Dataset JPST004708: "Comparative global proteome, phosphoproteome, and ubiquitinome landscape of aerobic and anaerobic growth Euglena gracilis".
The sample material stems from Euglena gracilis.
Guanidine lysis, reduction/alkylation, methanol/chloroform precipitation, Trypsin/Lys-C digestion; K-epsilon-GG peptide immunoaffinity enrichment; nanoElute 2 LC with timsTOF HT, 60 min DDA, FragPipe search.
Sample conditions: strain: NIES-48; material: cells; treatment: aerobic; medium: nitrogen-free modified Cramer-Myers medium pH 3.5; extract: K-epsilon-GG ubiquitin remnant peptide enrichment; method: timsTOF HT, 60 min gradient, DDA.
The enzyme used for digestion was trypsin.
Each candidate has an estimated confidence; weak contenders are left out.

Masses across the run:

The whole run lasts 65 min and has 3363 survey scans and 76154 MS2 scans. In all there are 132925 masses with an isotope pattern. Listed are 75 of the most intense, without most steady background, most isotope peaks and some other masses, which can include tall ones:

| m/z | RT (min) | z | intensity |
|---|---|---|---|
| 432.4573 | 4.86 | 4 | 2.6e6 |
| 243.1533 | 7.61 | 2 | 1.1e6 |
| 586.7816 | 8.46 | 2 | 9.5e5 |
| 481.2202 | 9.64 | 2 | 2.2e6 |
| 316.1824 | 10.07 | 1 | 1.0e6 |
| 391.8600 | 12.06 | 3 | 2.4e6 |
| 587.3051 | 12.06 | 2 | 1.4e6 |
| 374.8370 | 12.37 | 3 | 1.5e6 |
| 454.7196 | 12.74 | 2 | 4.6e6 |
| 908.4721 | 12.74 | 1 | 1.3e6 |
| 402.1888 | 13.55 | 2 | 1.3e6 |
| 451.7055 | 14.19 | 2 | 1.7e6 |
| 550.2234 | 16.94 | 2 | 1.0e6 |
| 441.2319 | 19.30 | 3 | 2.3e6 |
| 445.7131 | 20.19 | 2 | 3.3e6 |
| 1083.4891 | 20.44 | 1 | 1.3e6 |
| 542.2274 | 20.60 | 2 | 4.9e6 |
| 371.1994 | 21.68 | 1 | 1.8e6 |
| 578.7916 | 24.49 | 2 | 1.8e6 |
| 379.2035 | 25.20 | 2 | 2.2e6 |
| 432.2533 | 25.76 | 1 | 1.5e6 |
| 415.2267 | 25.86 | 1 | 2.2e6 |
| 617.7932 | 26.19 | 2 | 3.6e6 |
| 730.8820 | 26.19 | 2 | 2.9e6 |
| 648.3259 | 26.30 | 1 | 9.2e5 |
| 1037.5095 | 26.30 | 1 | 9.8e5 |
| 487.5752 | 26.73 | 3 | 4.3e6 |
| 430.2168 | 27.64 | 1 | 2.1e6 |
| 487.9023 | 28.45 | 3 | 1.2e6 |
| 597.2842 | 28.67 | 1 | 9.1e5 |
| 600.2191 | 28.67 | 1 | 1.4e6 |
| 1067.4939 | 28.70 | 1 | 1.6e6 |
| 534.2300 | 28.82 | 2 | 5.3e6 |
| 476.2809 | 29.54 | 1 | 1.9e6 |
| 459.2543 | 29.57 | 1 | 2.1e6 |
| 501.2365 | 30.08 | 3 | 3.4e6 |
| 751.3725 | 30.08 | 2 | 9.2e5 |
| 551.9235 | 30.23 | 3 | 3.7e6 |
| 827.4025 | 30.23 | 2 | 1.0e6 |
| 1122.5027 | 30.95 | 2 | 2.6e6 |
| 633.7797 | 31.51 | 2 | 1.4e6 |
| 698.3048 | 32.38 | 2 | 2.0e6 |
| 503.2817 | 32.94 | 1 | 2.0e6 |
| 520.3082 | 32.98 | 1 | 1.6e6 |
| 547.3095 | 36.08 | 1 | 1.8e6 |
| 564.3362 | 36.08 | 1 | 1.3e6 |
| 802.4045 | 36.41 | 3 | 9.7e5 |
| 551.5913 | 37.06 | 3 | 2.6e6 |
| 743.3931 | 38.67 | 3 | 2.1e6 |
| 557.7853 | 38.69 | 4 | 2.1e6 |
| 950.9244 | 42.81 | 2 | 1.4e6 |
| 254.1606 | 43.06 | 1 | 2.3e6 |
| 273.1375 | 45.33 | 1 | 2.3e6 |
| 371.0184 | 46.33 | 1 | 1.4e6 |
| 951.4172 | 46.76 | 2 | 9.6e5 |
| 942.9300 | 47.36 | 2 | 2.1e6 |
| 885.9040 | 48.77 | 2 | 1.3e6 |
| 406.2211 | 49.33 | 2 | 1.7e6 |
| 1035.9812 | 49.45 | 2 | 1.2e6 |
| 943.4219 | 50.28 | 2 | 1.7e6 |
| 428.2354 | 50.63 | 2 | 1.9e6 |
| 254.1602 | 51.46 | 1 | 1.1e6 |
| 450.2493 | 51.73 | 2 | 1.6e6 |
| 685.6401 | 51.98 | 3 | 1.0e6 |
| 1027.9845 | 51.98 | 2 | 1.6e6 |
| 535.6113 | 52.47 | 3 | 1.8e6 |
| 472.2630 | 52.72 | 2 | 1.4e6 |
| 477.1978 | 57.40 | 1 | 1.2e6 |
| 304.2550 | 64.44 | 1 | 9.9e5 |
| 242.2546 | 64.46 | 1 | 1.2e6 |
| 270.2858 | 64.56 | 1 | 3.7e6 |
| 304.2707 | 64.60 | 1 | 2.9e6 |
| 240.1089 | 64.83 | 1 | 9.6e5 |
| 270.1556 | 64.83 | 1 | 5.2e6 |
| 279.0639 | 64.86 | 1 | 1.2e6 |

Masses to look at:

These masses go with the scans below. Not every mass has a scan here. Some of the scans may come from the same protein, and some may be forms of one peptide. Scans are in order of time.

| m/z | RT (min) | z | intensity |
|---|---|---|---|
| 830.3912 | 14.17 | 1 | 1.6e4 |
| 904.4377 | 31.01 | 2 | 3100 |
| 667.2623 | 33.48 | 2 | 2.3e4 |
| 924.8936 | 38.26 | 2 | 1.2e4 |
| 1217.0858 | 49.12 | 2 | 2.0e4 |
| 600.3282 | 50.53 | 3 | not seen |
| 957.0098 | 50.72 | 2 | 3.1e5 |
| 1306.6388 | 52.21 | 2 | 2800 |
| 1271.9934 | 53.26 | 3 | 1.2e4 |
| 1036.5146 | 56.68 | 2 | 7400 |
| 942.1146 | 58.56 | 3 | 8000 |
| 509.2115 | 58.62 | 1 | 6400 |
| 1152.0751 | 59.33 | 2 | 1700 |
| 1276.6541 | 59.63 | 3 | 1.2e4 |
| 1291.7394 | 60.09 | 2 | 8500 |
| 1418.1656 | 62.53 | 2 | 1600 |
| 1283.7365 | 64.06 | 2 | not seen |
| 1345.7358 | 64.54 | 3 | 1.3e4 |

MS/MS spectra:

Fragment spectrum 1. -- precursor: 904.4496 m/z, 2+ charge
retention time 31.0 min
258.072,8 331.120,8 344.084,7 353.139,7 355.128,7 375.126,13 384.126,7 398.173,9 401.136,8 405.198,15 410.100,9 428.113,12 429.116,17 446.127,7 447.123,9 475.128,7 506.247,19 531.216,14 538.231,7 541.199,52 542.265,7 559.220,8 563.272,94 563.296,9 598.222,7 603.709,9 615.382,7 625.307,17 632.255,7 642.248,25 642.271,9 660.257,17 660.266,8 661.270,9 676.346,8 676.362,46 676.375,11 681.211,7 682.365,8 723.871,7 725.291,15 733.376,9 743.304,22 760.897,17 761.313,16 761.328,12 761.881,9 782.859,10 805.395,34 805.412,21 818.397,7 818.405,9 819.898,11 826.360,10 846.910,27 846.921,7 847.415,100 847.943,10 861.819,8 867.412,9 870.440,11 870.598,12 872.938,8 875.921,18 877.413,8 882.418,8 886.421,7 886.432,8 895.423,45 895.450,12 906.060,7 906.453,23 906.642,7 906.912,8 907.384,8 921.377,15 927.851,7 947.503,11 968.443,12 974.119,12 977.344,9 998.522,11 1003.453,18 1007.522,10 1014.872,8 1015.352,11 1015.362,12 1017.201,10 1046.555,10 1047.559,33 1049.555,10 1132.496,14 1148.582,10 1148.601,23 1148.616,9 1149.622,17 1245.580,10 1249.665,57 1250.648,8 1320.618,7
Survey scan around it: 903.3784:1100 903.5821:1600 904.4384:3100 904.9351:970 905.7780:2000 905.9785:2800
Suggested sequence: DGDGTITTK[GG]ELGTVMR
Confidence: 99%
Matched peaks: 563.296: y5, 676.375: y6, 805.412: y7, 1047.559: y8, 1148.616: y9, 1249.665: y10, 625.307: y10(2+), 760.897: y13(2+), 818.405: y14(2+), 846.921: y15(2+), 559.220: b6, 660.266: b7, 761.328: b8, 1003.453: b9, 1132.496: b10, 1245.580: b11, 723.871: y12-NH3(2+), 541.199: b6-H2O, 642.271: b7-H2O, 743.304: b8-H2O, 895.450: precursor-H2O(2+), 1250.648: y10 13C

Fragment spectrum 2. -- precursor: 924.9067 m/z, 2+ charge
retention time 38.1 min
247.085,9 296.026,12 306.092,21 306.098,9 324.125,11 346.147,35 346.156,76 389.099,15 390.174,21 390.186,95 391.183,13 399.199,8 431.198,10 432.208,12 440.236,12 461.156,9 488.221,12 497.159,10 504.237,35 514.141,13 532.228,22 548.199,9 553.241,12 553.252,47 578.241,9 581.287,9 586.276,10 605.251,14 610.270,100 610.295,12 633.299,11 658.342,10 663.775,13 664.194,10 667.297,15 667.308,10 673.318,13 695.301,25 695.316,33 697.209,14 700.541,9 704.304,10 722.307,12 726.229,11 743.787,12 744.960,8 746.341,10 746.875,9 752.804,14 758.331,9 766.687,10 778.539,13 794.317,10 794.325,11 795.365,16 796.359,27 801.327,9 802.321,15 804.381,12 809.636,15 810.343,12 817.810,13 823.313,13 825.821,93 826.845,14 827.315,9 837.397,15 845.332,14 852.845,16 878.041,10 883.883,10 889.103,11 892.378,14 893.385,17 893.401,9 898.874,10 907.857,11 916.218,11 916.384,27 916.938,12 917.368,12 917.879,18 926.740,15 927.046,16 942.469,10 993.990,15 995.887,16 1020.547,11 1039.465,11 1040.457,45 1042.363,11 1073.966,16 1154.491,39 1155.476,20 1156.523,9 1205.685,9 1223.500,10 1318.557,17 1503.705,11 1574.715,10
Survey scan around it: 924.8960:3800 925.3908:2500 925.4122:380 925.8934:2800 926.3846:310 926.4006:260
Suggested sequence: VVM[Oxidation]WYDNEWGYSQR
Confidence: 90%
Matched peaks: 553.252: y4, 610.295: y5, 796.359: y6, 1039.465: y8, 1154.491: y9, 825.821: y12(2+), 695.316: b5, 810.343: b6, 743.787: y11-NH3(2+), 746.341: b6-CH4SO, 916.384: precursor-NH3(2+), 1155.476: y9 13C

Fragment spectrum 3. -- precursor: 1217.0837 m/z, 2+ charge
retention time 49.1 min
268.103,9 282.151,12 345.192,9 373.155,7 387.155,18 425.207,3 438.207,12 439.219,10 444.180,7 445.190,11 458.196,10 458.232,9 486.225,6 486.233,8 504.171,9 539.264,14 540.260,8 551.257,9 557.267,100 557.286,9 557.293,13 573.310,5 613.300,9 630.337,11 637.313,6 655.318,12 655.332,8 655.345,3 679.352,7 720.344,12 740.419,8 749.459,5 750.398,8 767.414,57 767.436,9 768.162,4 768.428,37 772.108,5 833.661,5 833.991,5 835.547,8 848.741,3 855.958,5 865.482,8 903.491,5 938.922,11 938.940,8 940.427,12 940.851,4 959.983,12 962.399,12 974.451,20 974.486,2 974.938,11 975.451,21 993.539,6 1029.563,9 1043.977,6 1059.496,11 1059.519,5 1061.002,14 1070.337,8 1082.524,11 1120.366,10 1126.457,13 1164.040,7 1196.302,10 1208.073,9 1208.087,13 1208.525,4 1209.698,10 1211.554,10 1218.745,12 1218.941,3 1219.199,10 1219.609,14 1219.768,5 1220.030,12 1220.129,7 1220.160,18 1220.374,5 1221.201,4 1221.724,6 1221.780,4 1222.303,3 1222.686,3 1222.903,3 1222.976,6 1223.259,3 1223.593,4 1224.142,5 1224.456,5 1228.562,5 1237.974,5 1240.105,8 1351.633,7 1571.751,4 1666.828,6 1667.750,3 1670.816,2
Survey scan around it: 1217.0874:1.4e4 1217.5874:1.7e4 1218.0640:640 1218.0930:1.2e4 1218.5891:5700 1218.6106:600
Suggested sequence: VDTGIAPLPGADDEGYTMGLDGLR
Confidence: 90%
Matched peaks: 630.337: y6, 1082.524: y10, 1211.554: y11, 938.940: y18(2+), 974.451: y19(2+), 1059.519: y21(2+), 557.293: b6, 767.436: b8, 1351.633: b14, 1571.751: b16, 539.264: b6-H2O, 903.491: b10-H2O, 1208.073: precursor-H2O(2+), 1208.525: precursor-NH3(2+), 540.260: b6-H2O 13C, 974.938: y19(2+) 13C, 975.451: y19(2+) 13C2

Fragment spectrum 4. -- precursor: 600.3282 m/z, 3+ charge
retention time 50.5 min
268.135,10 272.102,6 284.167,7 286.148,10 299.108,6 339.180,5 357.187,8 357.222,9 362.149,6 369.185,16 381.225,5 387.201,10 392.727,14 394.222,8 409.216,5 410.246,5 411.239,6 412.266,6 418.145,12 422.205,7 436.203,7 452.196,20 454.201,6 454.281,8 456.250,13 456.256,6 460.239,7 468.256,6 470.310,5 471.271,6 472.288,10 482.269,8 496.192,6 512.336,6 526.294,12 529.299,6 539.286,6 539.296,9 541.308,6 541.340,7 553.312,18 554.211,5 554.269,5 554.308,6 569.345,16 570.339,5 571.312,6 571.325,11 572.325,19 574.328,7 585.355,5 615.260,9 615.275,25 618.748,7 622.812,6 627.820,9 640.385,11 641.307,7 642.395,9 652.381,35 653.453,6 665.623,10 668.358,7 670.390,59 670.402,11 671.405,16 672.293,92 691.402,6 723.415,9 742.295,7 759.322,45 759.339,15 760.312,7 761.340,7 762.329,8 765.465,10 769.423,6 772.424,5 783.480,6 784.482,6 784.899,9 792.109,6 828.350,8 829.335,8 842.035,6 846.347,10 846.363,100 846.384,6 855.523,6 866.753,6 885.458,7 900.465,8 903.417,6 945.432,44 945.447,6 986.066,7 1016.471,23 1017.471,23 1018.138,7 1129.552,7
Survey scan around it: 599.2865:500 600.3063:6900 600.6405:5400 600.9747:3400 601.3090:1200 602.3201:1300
Suggested sequence: TIATLAVIAVSSGYYNR
Confidence: 99%
Matched peaks: 615.275: y4, 672.293: y5, 759.339: y6, 846.384: y7, 945.447: y8, 1016.471: y9, 1129.552: y10, 571.325: b6, 670.402: b7, 783.480: b8, 742.295: y6-NH3, 828.350: y7-H2O, 829.335: y7-NH3, 641.307: y12-H2O(2+), 553.312: b6-H2O, 652.381: b7-H2O, 765.465: b8-H2O, 554.308: b6-H2O 13C, 1017.471: y9 13C

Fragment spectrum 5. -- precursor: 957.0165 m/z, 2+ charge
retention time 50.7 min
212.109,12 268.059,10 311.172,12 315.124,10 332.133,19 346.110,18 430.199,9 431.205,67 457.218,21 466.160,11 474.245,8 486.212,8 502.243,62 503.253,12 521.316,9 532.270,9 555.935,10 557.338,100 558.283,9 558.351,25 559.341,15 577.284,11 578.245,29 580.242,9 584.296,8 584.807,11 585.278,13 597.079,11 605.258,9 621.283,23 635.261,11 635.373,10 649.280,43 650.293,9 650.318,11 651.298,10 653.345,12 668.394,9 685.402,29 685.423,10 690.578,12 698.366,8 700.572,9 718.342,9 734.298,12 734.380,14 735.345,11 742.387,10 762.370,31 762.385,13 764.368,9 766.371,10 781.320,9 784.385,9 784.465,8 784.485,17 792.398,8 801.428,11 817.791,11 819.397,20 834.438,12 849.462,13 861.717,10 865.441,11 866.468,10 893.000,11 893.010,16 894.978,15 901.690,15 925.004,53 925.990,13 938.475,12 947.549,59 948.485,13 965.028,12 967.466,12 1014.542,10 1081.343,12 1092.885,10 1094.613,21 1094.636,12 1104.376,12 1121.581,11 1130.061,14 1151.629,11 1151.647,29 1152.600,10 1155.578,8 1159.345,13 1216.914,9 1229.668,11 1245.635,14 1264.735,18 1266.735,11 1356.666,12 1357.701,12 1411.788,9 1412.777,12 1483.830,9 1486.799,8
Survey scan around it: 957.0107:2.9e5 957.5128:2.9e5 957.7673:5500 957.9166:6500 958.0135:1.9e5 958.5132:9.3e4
Suggested sequence: LAM[Oxidation]VAM[Oxidation]LGFYVQPLVTK
Confidence: 99%
Matched peaks: 685.423: y6, 784.485: y7, 947.549: y8, 1094.636: y9, 1151.647: y10, 1264.735: y11, 1411.788: y12, 649.280: b6, 762.385: b7, 819.397: b8, 1356.666: b12, 668.394: y6-NH3, 801.428: b8-H2O, 925.004: precursor-CH4SO(2+), 948.485: precursor-NH3(2+), 650.293: b6 13C, 1412.777: y12 13C

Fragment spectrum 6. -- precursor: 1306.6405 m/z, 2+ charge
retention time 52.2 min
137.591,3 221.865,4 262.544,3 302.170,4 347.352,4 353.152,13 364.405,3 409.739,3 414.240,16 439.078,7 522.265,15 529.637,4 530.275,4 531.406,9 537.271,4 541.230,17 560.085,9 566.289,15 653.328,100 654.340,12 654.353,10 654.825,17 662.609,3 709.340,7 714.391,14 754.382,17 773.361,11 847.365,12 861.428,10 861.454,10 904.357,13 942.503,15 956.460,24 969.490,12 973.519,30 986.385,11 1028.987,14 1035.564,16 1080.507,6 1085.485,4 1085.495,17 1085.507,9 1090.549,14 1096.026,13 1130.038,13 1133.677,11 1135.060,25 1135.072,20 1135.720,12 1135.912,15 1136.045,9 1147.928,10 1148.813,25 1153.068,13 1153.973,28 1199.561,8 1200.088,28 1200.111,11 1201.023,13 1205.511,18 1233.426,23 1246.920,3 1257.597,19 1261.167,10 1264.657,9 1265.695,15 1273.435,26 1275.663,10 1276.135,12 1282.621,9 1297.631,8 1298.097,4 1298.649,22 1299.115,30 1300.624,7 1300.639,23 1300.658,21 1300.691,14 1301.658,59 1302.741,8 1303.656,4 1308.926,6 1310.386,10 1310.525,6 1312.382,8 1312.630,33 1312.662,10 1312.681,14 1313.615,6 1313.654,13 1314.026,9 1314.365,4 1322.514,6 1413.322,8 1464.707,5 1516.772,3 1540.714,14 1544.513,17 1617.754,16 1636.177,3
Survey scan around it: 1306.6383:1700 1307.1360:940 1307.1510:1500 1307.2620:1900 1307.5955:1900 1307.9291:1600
Suggested sequence: DVEPVITSDENIPDDLM[Oxidation]ALDIGPK
Confidence: 90%
Matched peaks: 973.519: y9, 1300.639: y12, 1135.072: y21(2+), 653.328: b6, 754.382: b7, 956.460: b9, 1085.495: b10, 1199.561: b11, 1312.630: b12, 1282.621: y12-H2O, 522.265: b5-H2O, 1297.631: precursor-H2O(2+), 1298.097: precursor-NH3(2+), 302.170: internal ITS, 654.340: b6 13C, 1313.615: b12 13C

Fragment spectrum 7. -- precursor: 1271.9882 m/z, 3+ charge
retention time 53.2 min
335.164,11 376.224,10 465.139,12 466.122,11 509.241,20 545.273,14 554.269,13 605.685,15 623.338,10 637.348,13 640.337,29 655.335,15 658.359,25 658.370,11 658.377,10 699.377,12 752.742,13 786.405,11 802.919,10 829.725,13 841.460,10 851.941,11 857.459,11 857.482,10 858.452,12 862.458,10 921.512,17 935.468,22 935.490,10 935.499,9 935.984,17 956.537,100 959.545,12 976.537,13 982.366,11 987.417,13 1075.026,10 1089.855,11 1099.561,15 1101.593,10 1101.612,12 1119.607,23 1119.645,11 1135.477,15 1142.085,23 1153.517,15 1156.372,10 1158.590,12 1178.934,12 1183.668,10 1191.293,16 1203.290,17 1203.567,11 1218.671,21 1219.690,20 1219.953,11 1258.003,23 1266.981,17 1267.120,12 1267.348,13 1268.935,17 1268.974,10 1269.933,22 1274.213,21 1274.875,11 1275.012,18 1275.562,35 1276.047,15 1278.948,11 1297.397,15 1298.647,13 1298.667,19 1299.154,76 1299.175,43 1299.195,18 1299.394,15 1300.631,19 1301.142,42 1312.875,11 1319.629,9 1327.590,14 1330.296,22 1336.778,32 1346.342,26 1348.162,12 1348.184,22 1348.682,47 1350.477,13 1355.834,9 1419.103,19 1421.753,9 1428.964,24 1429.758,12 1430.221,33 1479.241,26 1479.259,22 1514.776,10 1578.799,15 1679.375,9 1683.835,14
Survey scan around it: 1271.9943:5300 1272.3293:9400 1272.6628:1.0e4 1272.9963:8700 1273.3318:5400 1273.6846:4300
Suggested sequence: VGSITSIQAVYVPADDLTDPAPATTFAHLDATTVLSR
Confidence: 90%
Matched peaks: 862.458: y8, 1183.668: y11, 1099.561: y21(2+), 1298.647: y25(2+), 1348.184: y26(2+), 1429.758: y27(2+), 1479.241: y28(2+), 1514.776: y29(2+), 1578.799: y30(2+), 1219.953: y35(3+), 658.377: b7, 857.482: b9, 956.537: b10, 1119.607: b11, 1218.671: b12, 1683.835: y16-NH3, 1101.593: b11-H2O, 1298.667: b13-NH3, 1219.690: b12 13C, 1348.682: y26(2+) 13C

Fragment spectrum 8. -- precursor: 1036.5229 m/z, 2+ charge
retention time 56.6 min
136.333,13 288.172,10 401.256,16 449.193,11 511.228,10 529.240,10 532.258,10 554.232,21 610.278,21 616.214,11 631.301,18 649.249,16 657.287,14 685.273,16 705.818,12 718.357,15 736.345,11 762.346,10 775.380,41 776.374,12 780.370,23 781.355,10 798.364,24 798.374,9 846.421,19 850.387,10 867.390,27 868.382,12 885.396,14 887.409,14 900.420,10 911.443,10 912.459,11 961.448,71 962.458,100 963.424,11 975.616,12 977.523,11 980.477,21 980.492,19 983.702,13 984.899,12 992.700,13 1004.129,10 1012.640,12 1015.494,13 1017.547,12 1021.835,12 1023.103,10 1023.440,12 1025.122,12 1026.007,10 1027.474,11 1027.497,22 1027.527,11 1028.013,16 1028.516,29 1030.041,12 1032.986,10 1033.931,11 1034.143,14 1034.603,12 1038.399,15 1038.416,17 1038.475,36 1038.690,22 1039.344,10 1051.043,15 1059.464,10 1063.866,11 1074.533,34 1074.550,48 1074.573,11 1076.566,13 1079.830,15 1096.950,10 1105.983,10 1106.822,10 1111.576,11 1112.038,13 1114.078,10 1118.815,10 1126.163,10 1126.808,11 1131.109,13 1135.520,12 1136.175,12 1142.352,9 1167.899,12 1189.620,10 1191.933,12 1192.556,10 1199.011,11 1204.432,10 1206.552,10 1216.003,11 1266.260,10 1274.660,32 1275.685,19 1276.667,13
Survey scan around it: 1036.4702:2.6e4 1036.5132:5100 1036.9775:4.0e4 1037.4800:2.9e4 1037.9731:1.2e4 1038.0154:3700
Suggested sequence: FFTASMLSIIDAGDSDIIR
Confidence: 90%
Matched peaks: 718.357: y6, 775.380: y7, 846.421: y8, 961.448: y9, 1074.550: y10, 1274.660: y12, 685.273: b6, 798.374: b7, 885.396: b8, 1111.576: b10, 529.240: y10-NH3(2+), 780.370: b7-H2O, 867.390: b8-H2O, 980.492: b9-H2O, 1027.527: precursor-H2O(2+), 1028.013: precursor-NH3(2+), 776.374: y7 13C, 868.382: b8-H2O 13C, 1028.516: precursor-NH3(2+) 13C

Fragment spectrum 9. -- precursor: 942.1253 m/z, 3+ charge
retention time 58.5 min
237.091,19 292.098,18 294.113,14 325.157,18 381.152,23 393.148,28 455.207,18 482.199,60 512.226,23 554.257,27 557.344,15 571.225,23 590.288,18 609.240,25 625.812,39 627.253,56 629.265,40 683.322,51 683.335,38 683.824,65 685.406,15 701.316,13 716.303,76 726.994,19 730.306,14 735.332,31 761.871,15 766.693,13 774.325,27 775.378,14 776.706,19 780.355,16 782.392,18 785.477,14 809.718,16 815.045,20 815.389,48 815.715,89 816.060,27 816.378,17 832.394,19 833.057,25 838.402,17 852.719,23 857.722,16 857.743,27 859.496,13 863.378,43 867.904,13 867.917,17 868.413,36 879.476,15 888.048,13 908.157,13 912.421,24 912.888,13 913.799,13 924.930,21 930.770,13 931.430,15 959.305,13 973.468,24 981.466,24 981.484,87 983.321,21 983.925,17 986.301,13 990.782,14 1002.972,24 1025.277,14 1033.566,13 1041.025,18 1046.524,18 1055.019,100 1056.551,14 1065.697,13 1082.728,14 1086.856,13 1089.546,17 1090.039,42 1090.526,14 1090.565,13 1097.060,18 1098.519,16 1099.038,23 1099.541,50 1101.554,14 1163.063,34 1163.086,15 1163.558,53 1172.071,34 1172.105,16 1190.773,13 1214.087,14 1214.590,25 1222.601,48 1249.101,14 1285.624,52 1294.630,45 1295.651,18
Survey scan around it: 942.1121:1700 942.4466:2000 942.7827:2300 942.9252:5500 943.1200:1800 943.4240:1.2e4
Suggested sequence: AGPVENLTFHLADPSANNIFSFTSGFA
Confidence: 85%
Matched peaks: 629.265: y6, 716.303: y7, 863.378: y8, 1090.526: y10, 782.392: b8, 590.288: b11(2+), 625.812: b12(2+), 683.335: b13(2+), 775.378: b15(2+), 867.917: b17(2+), 924.930: b18(2+), 981.484: b19(2+), 1055.019: b20(2+), 1098.519: b21(2+), 1172.071: b22(2+), 1222.601: b23(2+), 1294.630: b25(2+), 912.421: b9-NH3, 1046.524: b20-NH3(2+), 1089.546: b21-H2O(2+), 1090.039: b21-NH3(2+), 1163.063: b22-H2O(2+), 1163.558: b22-NH3(2+), 1214.087: b23-NH3(2+), 1285.624: b25-H2O(2+), 1099.038: b21(2+) 13C, 1099.541: b21(2+) 13C2, 1214.590: b23-NH3(2+) 13C

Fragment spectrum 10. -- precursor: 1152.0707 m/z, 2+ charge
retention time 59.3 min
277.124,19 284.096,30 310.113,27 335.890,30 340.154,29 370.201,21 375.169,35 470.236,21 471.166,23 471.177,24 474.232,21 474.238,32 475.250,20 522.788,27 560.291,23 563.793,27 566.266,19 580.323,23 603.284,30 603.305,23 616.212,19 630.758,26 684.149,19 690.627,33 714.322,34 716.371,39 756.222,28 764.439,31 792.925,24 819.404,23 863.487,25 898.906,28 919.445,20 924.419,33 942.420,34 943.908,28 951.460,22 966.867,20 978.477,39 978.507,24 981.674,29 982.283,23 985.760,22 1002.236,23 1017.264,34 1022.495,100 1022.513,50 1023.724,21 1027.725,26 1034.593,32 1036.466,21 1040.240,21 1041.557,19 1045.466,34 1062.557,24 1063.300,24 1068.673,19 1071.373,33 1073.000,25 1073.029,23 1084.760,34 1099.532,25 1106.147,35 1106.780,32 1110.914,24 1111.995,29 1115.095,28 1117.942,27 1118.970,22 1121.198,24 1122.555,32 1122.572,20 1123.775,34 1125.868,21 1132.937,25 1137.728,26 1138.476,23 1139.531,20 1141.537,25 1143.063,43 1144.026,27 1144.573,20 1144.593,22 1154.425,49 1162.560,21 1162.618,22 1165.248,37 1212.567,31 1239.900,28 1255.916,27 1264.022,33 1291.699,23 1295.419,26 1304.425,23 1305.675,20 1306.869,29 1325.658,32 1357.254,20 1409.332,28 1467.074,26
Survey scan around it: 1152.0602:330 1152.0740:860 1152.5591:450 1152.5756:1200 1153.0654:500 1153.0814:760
Suggested sequence: SATPLEDEVAQAIFDLEVNNK
Confidence: 90%
Matched peaks: 603.305: y5, 716.371: y6, 978.477: y8, 1162.618: y10, 1022.513: y18(2+), 1073.029: y19(2+), 714.322: b7, 942.420: b9, 1141.537: b11, 1212.567: b12, 1325.658: b13, 1144.593: y10-H2O, 1099.532: y20-H2O(2+), 924.419: b9-H2O, 1143.063: precursor-H2O(2+)

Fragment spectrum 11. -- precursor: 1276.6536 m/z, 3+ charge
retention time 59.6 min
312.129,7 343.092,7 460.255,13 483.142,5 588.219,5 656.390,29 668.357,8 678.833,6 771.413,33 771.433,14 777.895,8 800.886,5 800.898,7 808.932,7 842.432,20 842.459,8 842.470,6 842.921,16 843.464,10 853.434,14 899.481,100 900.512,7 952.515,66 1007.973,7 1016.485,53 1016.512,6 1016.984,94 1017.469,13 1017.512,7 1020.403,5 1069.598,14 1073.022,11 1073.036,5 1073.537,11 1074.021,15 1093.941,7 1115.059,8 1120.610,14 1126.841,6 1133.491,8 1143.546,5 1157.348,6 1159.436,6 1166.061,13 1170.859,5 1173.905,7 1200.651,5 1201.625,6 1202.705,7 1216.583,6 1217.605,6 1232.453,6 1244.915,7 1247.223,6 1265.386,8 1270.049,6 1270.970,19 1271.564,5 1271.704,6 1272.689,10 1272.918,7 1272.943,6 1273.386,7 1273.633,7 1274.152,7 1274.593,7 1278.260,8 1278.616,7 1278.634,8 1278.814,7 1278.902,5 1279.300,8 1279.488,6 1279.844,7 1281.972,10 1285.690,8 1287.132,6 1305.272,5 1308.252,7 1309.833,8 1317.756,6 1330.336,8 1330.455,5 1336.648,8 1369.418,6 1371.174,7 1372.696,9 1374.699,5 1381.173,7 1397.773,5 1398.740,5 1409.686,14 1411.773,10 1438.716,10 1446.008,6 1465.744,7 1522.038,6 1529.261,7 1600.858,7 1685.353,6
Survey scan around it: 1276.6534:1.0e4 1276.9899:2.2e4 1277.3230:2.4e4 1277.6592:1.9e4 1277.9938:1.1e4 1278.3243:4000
Suggested sequence: WLGPLTGQVPAYLTGELPGDYGWDTAGLGADPVTLAR
Confidence: 90%
Matched peaks: 656.390: y6, 771.433: y7, 842.470: y8, 899.481: y9, 1069.598: y11, 1016.485: y20(2+), 1073.036: y21(2+), 1166.061: y23(2+), 1216.583: y24(2+), 1438.716: y28(2+), 668.357: b6, 853.434: b8, 952.515: b9, 1120.610: b11, 1007.973: y20-NH3(2+), 1381.173: y27-H2O(2+), 1270.970: precursor-NH3(3+), 1016.984: y20(2+) 13C, 1017.469: y20(2+) 13C2, 1073.537: y21(2+) 13C, 1074.021: y21(2+) 13C2

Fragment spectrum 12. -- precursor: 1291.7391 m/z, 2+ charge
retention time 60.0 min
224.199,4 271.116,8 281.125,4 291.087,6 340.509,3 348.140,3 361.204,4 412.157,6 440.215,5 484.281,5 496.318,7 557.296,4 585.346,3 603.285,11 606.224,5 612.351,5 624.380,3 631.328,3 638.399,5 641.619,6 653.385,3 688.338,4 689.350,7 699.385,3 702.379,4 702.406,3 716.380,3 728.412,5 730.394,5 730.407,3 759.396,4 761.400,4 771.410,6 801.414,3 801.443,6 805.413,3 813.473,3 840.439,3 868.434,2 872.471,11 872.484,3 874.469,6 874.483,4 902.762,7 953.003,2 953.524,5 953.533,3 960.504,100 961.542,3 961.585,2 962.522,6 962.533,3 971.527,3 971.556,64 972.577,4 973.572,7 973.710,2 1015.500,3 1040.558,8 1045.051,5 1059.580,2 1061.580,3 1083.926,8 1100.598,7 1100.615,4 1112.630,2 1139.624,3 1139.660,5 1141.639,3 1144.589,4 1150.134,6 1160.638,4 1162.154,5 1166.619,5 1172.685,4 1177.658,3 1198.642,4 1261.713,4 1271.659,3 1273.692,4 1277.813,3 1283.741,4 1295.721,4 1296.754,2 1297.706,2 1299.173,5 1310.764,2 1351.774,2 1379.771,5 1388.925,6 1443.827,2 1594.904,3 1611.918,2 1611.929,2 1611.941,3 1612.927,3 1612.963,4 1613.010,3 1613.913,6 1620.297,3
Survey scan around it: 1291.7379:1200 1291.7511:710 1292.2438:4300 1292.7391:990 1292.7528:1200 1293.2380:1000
Suggested sequence: LLGVLSM[Oxidation]AAVPAGLITVPFIENVNK
Confidence: 99%
Matched peaks: 603.285: y5, 716.380: y6, 960.504: y8, 1059.580: y9, 1160.638: y10, 1273.692: y11, 1443.827: y13, 1611.918: y15, 1100.598: y21(2+), 1150.134: y22(2+), 730.407: b7, 801.443: b8, 872.484: b9, 971.556: b10, 1139.660: b12, 699.385: y6-NH3, 1594.904: y15-NH3, 1141.639: y22-NH3(2+), 953.533: b10-H2O, 1612.927: y15 13C

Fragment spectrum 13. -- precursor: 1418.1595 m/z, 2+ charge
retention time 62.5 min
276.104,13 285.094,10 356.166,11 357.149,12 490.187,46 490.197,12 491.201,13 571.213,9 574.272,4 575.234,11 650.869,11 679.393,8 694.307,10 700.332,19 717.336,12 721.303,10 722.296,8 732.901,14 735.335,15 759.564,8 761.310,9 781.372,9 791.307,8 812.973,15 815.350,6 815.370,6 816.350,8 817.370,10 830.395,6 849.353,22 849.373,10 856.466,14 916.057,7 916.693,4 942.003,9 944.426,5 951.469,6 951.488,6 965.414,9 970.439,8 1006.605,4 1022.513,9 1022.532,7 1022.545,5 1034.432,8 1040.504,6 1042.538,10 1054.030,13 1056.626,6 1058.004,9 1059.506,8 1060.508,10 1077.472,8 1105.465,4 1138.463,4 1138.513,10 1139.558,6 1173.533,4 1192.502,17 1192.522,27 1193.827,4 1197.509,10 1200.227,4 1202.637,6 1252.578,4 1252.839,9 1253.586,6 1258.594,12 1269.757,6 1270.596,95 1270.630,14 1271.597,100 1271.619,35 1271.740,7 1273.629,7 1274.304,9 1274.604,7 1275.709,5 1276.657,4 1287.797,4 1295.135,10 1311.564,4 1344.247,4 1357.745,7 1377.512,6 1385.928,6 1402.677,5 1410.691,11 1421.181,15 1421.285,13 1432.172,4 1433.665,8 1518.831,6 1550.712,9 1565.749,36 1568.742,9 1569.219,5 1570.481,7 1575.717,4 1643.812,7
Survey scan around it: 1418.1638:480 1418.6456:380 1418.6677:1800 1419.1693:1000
Suggested sequence: SAGSVGDFGADLDPLYPGGPFDPLGLADD
Confidence: 90%
Matched peaks: 490.197: y5, 700.332: y7, 815.370: y8, 1059.506: y10, 1173.533: y12, 1270.596: y13, 1433.665: y14, 1643.812: y16, 721.303: b8, 849.373: b10, 1077.472: b12, 1192.502: b13, 1402.677: b15, 1565.749: b16, 944.426: y9-H2O, 1252.578: y13-H2O, 1271.597: b14-H2O, 722.296: b8 13C, 1060.508: y10 13C, 1271.619: y13 13C

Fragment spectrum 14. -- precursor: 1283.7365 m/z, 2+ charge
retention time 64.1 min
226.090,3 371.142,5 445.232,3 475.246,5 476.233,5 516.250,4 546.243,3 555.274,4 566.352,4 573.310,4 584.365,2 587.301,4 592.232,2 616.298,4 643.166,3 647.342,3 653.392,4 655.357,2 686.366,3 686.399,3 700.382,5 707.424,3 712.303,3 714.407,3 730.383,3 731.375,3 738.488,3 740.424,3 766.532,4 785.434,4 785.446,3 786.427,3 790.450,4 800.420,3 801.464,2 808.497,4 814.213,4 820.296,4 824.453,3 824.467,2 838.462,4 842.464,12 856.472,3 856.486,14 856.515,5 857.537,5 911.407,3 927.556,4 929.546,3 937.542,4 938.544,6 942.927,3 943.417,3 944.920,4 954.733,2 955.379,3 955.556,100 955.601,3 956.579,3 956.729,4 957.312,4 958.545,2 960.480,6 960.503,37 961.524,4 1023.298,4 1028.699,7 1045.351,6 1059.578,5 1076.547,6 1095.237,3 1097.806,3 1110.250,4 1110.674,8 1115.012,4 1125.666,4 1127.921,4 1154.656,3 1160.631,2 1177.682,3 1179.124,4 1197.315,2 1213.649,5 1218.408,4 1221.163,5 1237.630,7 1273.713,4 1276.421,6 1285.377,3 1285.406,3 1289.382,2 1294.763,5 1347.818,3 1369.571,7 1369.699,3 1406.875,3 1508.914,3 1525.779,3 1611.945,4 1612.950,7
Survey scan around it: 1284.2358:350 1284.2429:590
Relative to scan 12, the neutral mass is about 16.01 Da lighter. Shared peaks include scan 12's y8, y9, y10, y11 and y15. Shifted by that mass: that scan's b7 to 714.407, b8 to 785.446, b9 to 856.486, b10 to 955.556.
Suggested sequence: LLGVLSMAAVPAGLITVPFIENVNK
Confidence: 90%
Matched peaks: 960.503: y8, 1059.578: y9, 1160.631: y10, 1273.713: y11, 1611.945: y15, 714.407: b7, 785.446: b8, 856.486: b9, 955.556: b10, 1406.875: b15, 838.462: b9-H2O, 937.542: b10-H2O, 927.556: a10, 1612.950: y15 13C

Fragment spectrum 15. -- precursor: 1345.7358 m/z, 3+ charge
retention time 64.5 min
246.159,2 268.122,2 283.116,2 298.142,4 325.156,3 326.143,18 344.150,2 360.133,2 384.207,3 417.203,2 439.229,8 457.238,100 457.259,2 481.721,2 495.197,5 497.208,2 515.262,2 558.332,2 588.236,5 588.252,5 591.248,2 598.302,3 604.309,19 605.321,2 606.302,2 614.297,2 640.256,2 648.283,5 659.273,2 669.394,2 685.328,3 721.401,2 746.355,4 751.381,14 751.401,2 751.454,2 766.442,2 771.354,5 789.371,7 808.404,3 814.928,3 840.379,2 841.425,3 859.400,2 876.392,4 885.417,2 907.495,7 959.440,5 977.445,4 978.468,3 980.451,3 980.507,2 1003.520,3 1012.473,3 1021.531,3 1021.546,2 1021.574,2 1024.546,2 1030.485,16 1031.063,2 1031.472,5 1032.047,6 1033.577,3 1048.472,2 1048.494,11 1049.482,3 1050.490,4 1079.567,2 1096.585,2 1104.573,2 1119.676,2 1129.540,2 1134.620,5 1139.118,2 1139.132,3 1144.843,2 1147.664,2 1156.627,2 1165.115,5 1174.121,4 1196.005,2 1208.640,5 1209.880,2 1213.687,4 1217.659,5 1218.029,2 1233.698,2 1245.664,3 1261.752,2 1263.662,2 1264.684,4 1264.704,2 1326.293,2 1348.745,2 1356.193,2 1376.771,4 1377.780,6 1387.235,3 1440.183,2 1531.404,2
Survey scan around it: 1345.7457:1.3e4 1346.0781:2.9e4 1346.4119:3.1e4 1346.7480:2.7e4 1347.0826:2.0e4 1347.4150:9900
Suggested sequence: YFTTYLSTAPVVAVLWFTLTASLLIEINRFFPDIL
Confidence: 90%
Matched peaks: 457.259: y4, 604.309: y5, 751.401: y6, 907.495: y7, 1021.546: y8, 1134.620: y9, 1263.662: y10, 1376.771: y11, 789.371: b6, 876.392: b7, 977.445: b8, 1048.494: b9, 1003.520: y8-H2O, 1245.664: y10-H2O, 1387.235: y24-H2O(2+), 771.354: b6-H2O, 959.440: b8-H2O, 1030.485: b9-H2O, 605.321: y5 13C, 1031.472: b9-H2O 13C, 1049.482: b9 13C, 1377.780: y11 13C

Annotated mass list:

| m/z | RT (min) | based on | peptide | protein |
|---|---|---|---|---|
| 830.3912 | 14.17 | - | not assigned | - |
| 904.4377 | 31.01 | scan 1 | DGDGTITTK[GG]ELGTVMR | Calmodulin (P11118) |
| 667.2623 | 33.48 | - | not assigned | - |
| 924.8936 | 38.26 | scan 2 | VVM[Oxidation]WYDNEWGYSQR | Glyceraldehyde-3-phosphate dehydrogenase (A0A0S3IUP6) |
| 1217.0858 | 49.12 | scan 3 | VDTGIAPLPGADDEGYTMGLDGLR | alp |
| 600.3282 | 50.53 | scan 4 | TIATLAVIAVSSGYYNR | Cytochrome c1, heme protein (P20114) |
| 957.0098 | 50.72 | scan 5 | LAM[Oxidation]VAM[Oxidation]LGFYVQPLVTK | LHCPII |
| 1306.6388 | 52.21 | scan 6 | DVEPVITSDENIPDDLM[Oxidation]ALDIGPK | PGKS |
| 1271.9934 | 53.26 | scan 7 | VGSITSIQAVYVPADDLTDPAPATTFAHLDATTVLSR | atpB |
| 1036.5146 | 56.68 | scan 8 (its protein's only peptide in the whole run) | FFTASMLSIIDAGDSDIIR | 60S large subunit ribosomal protein eL30 (A0A7L5NT21) (rests on one peptide) |
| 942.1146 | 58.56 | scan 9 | AGPVENLTFHLADPSANNIFSFTSGFA | LHCPII |
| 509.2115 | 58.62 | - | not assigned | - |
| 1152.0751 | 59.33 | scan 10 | SATPLEDEVAQAIFDLEVNNK | 40S ribosomal protein S7 (A0A7L5NT10) |
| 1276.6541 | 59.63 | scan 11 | WLGPLTGQVPAYLTGELPGDYGWDTAGLGADPVTLAR | LHCPII |
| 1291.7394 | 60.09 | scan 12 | LLGVLSM[Oxidation]AAVPAGLITVPFIENVNK | petD |
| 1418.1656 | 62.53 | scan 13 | SAGSVGDFGADLDPLYPGGPFDPLGLADD | LHCPII |
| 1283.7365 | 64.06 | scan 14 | LLGVLSMAAVPAGLITVPFIENVNK | petD |
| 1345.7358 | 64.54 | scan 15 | YFTTYLSTAPVVAVLWFTLTASLLIEINRFFPDIL | psaJ |

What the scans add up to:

- Scans 5, 9 and 13: 3 peptides of Light harvesting chlorophyll a /b binding protein of PSII (LHCPII, Q39725, Euglena gracilis). These scans cover residues 25-53 and 307-350 of its 1055 residues.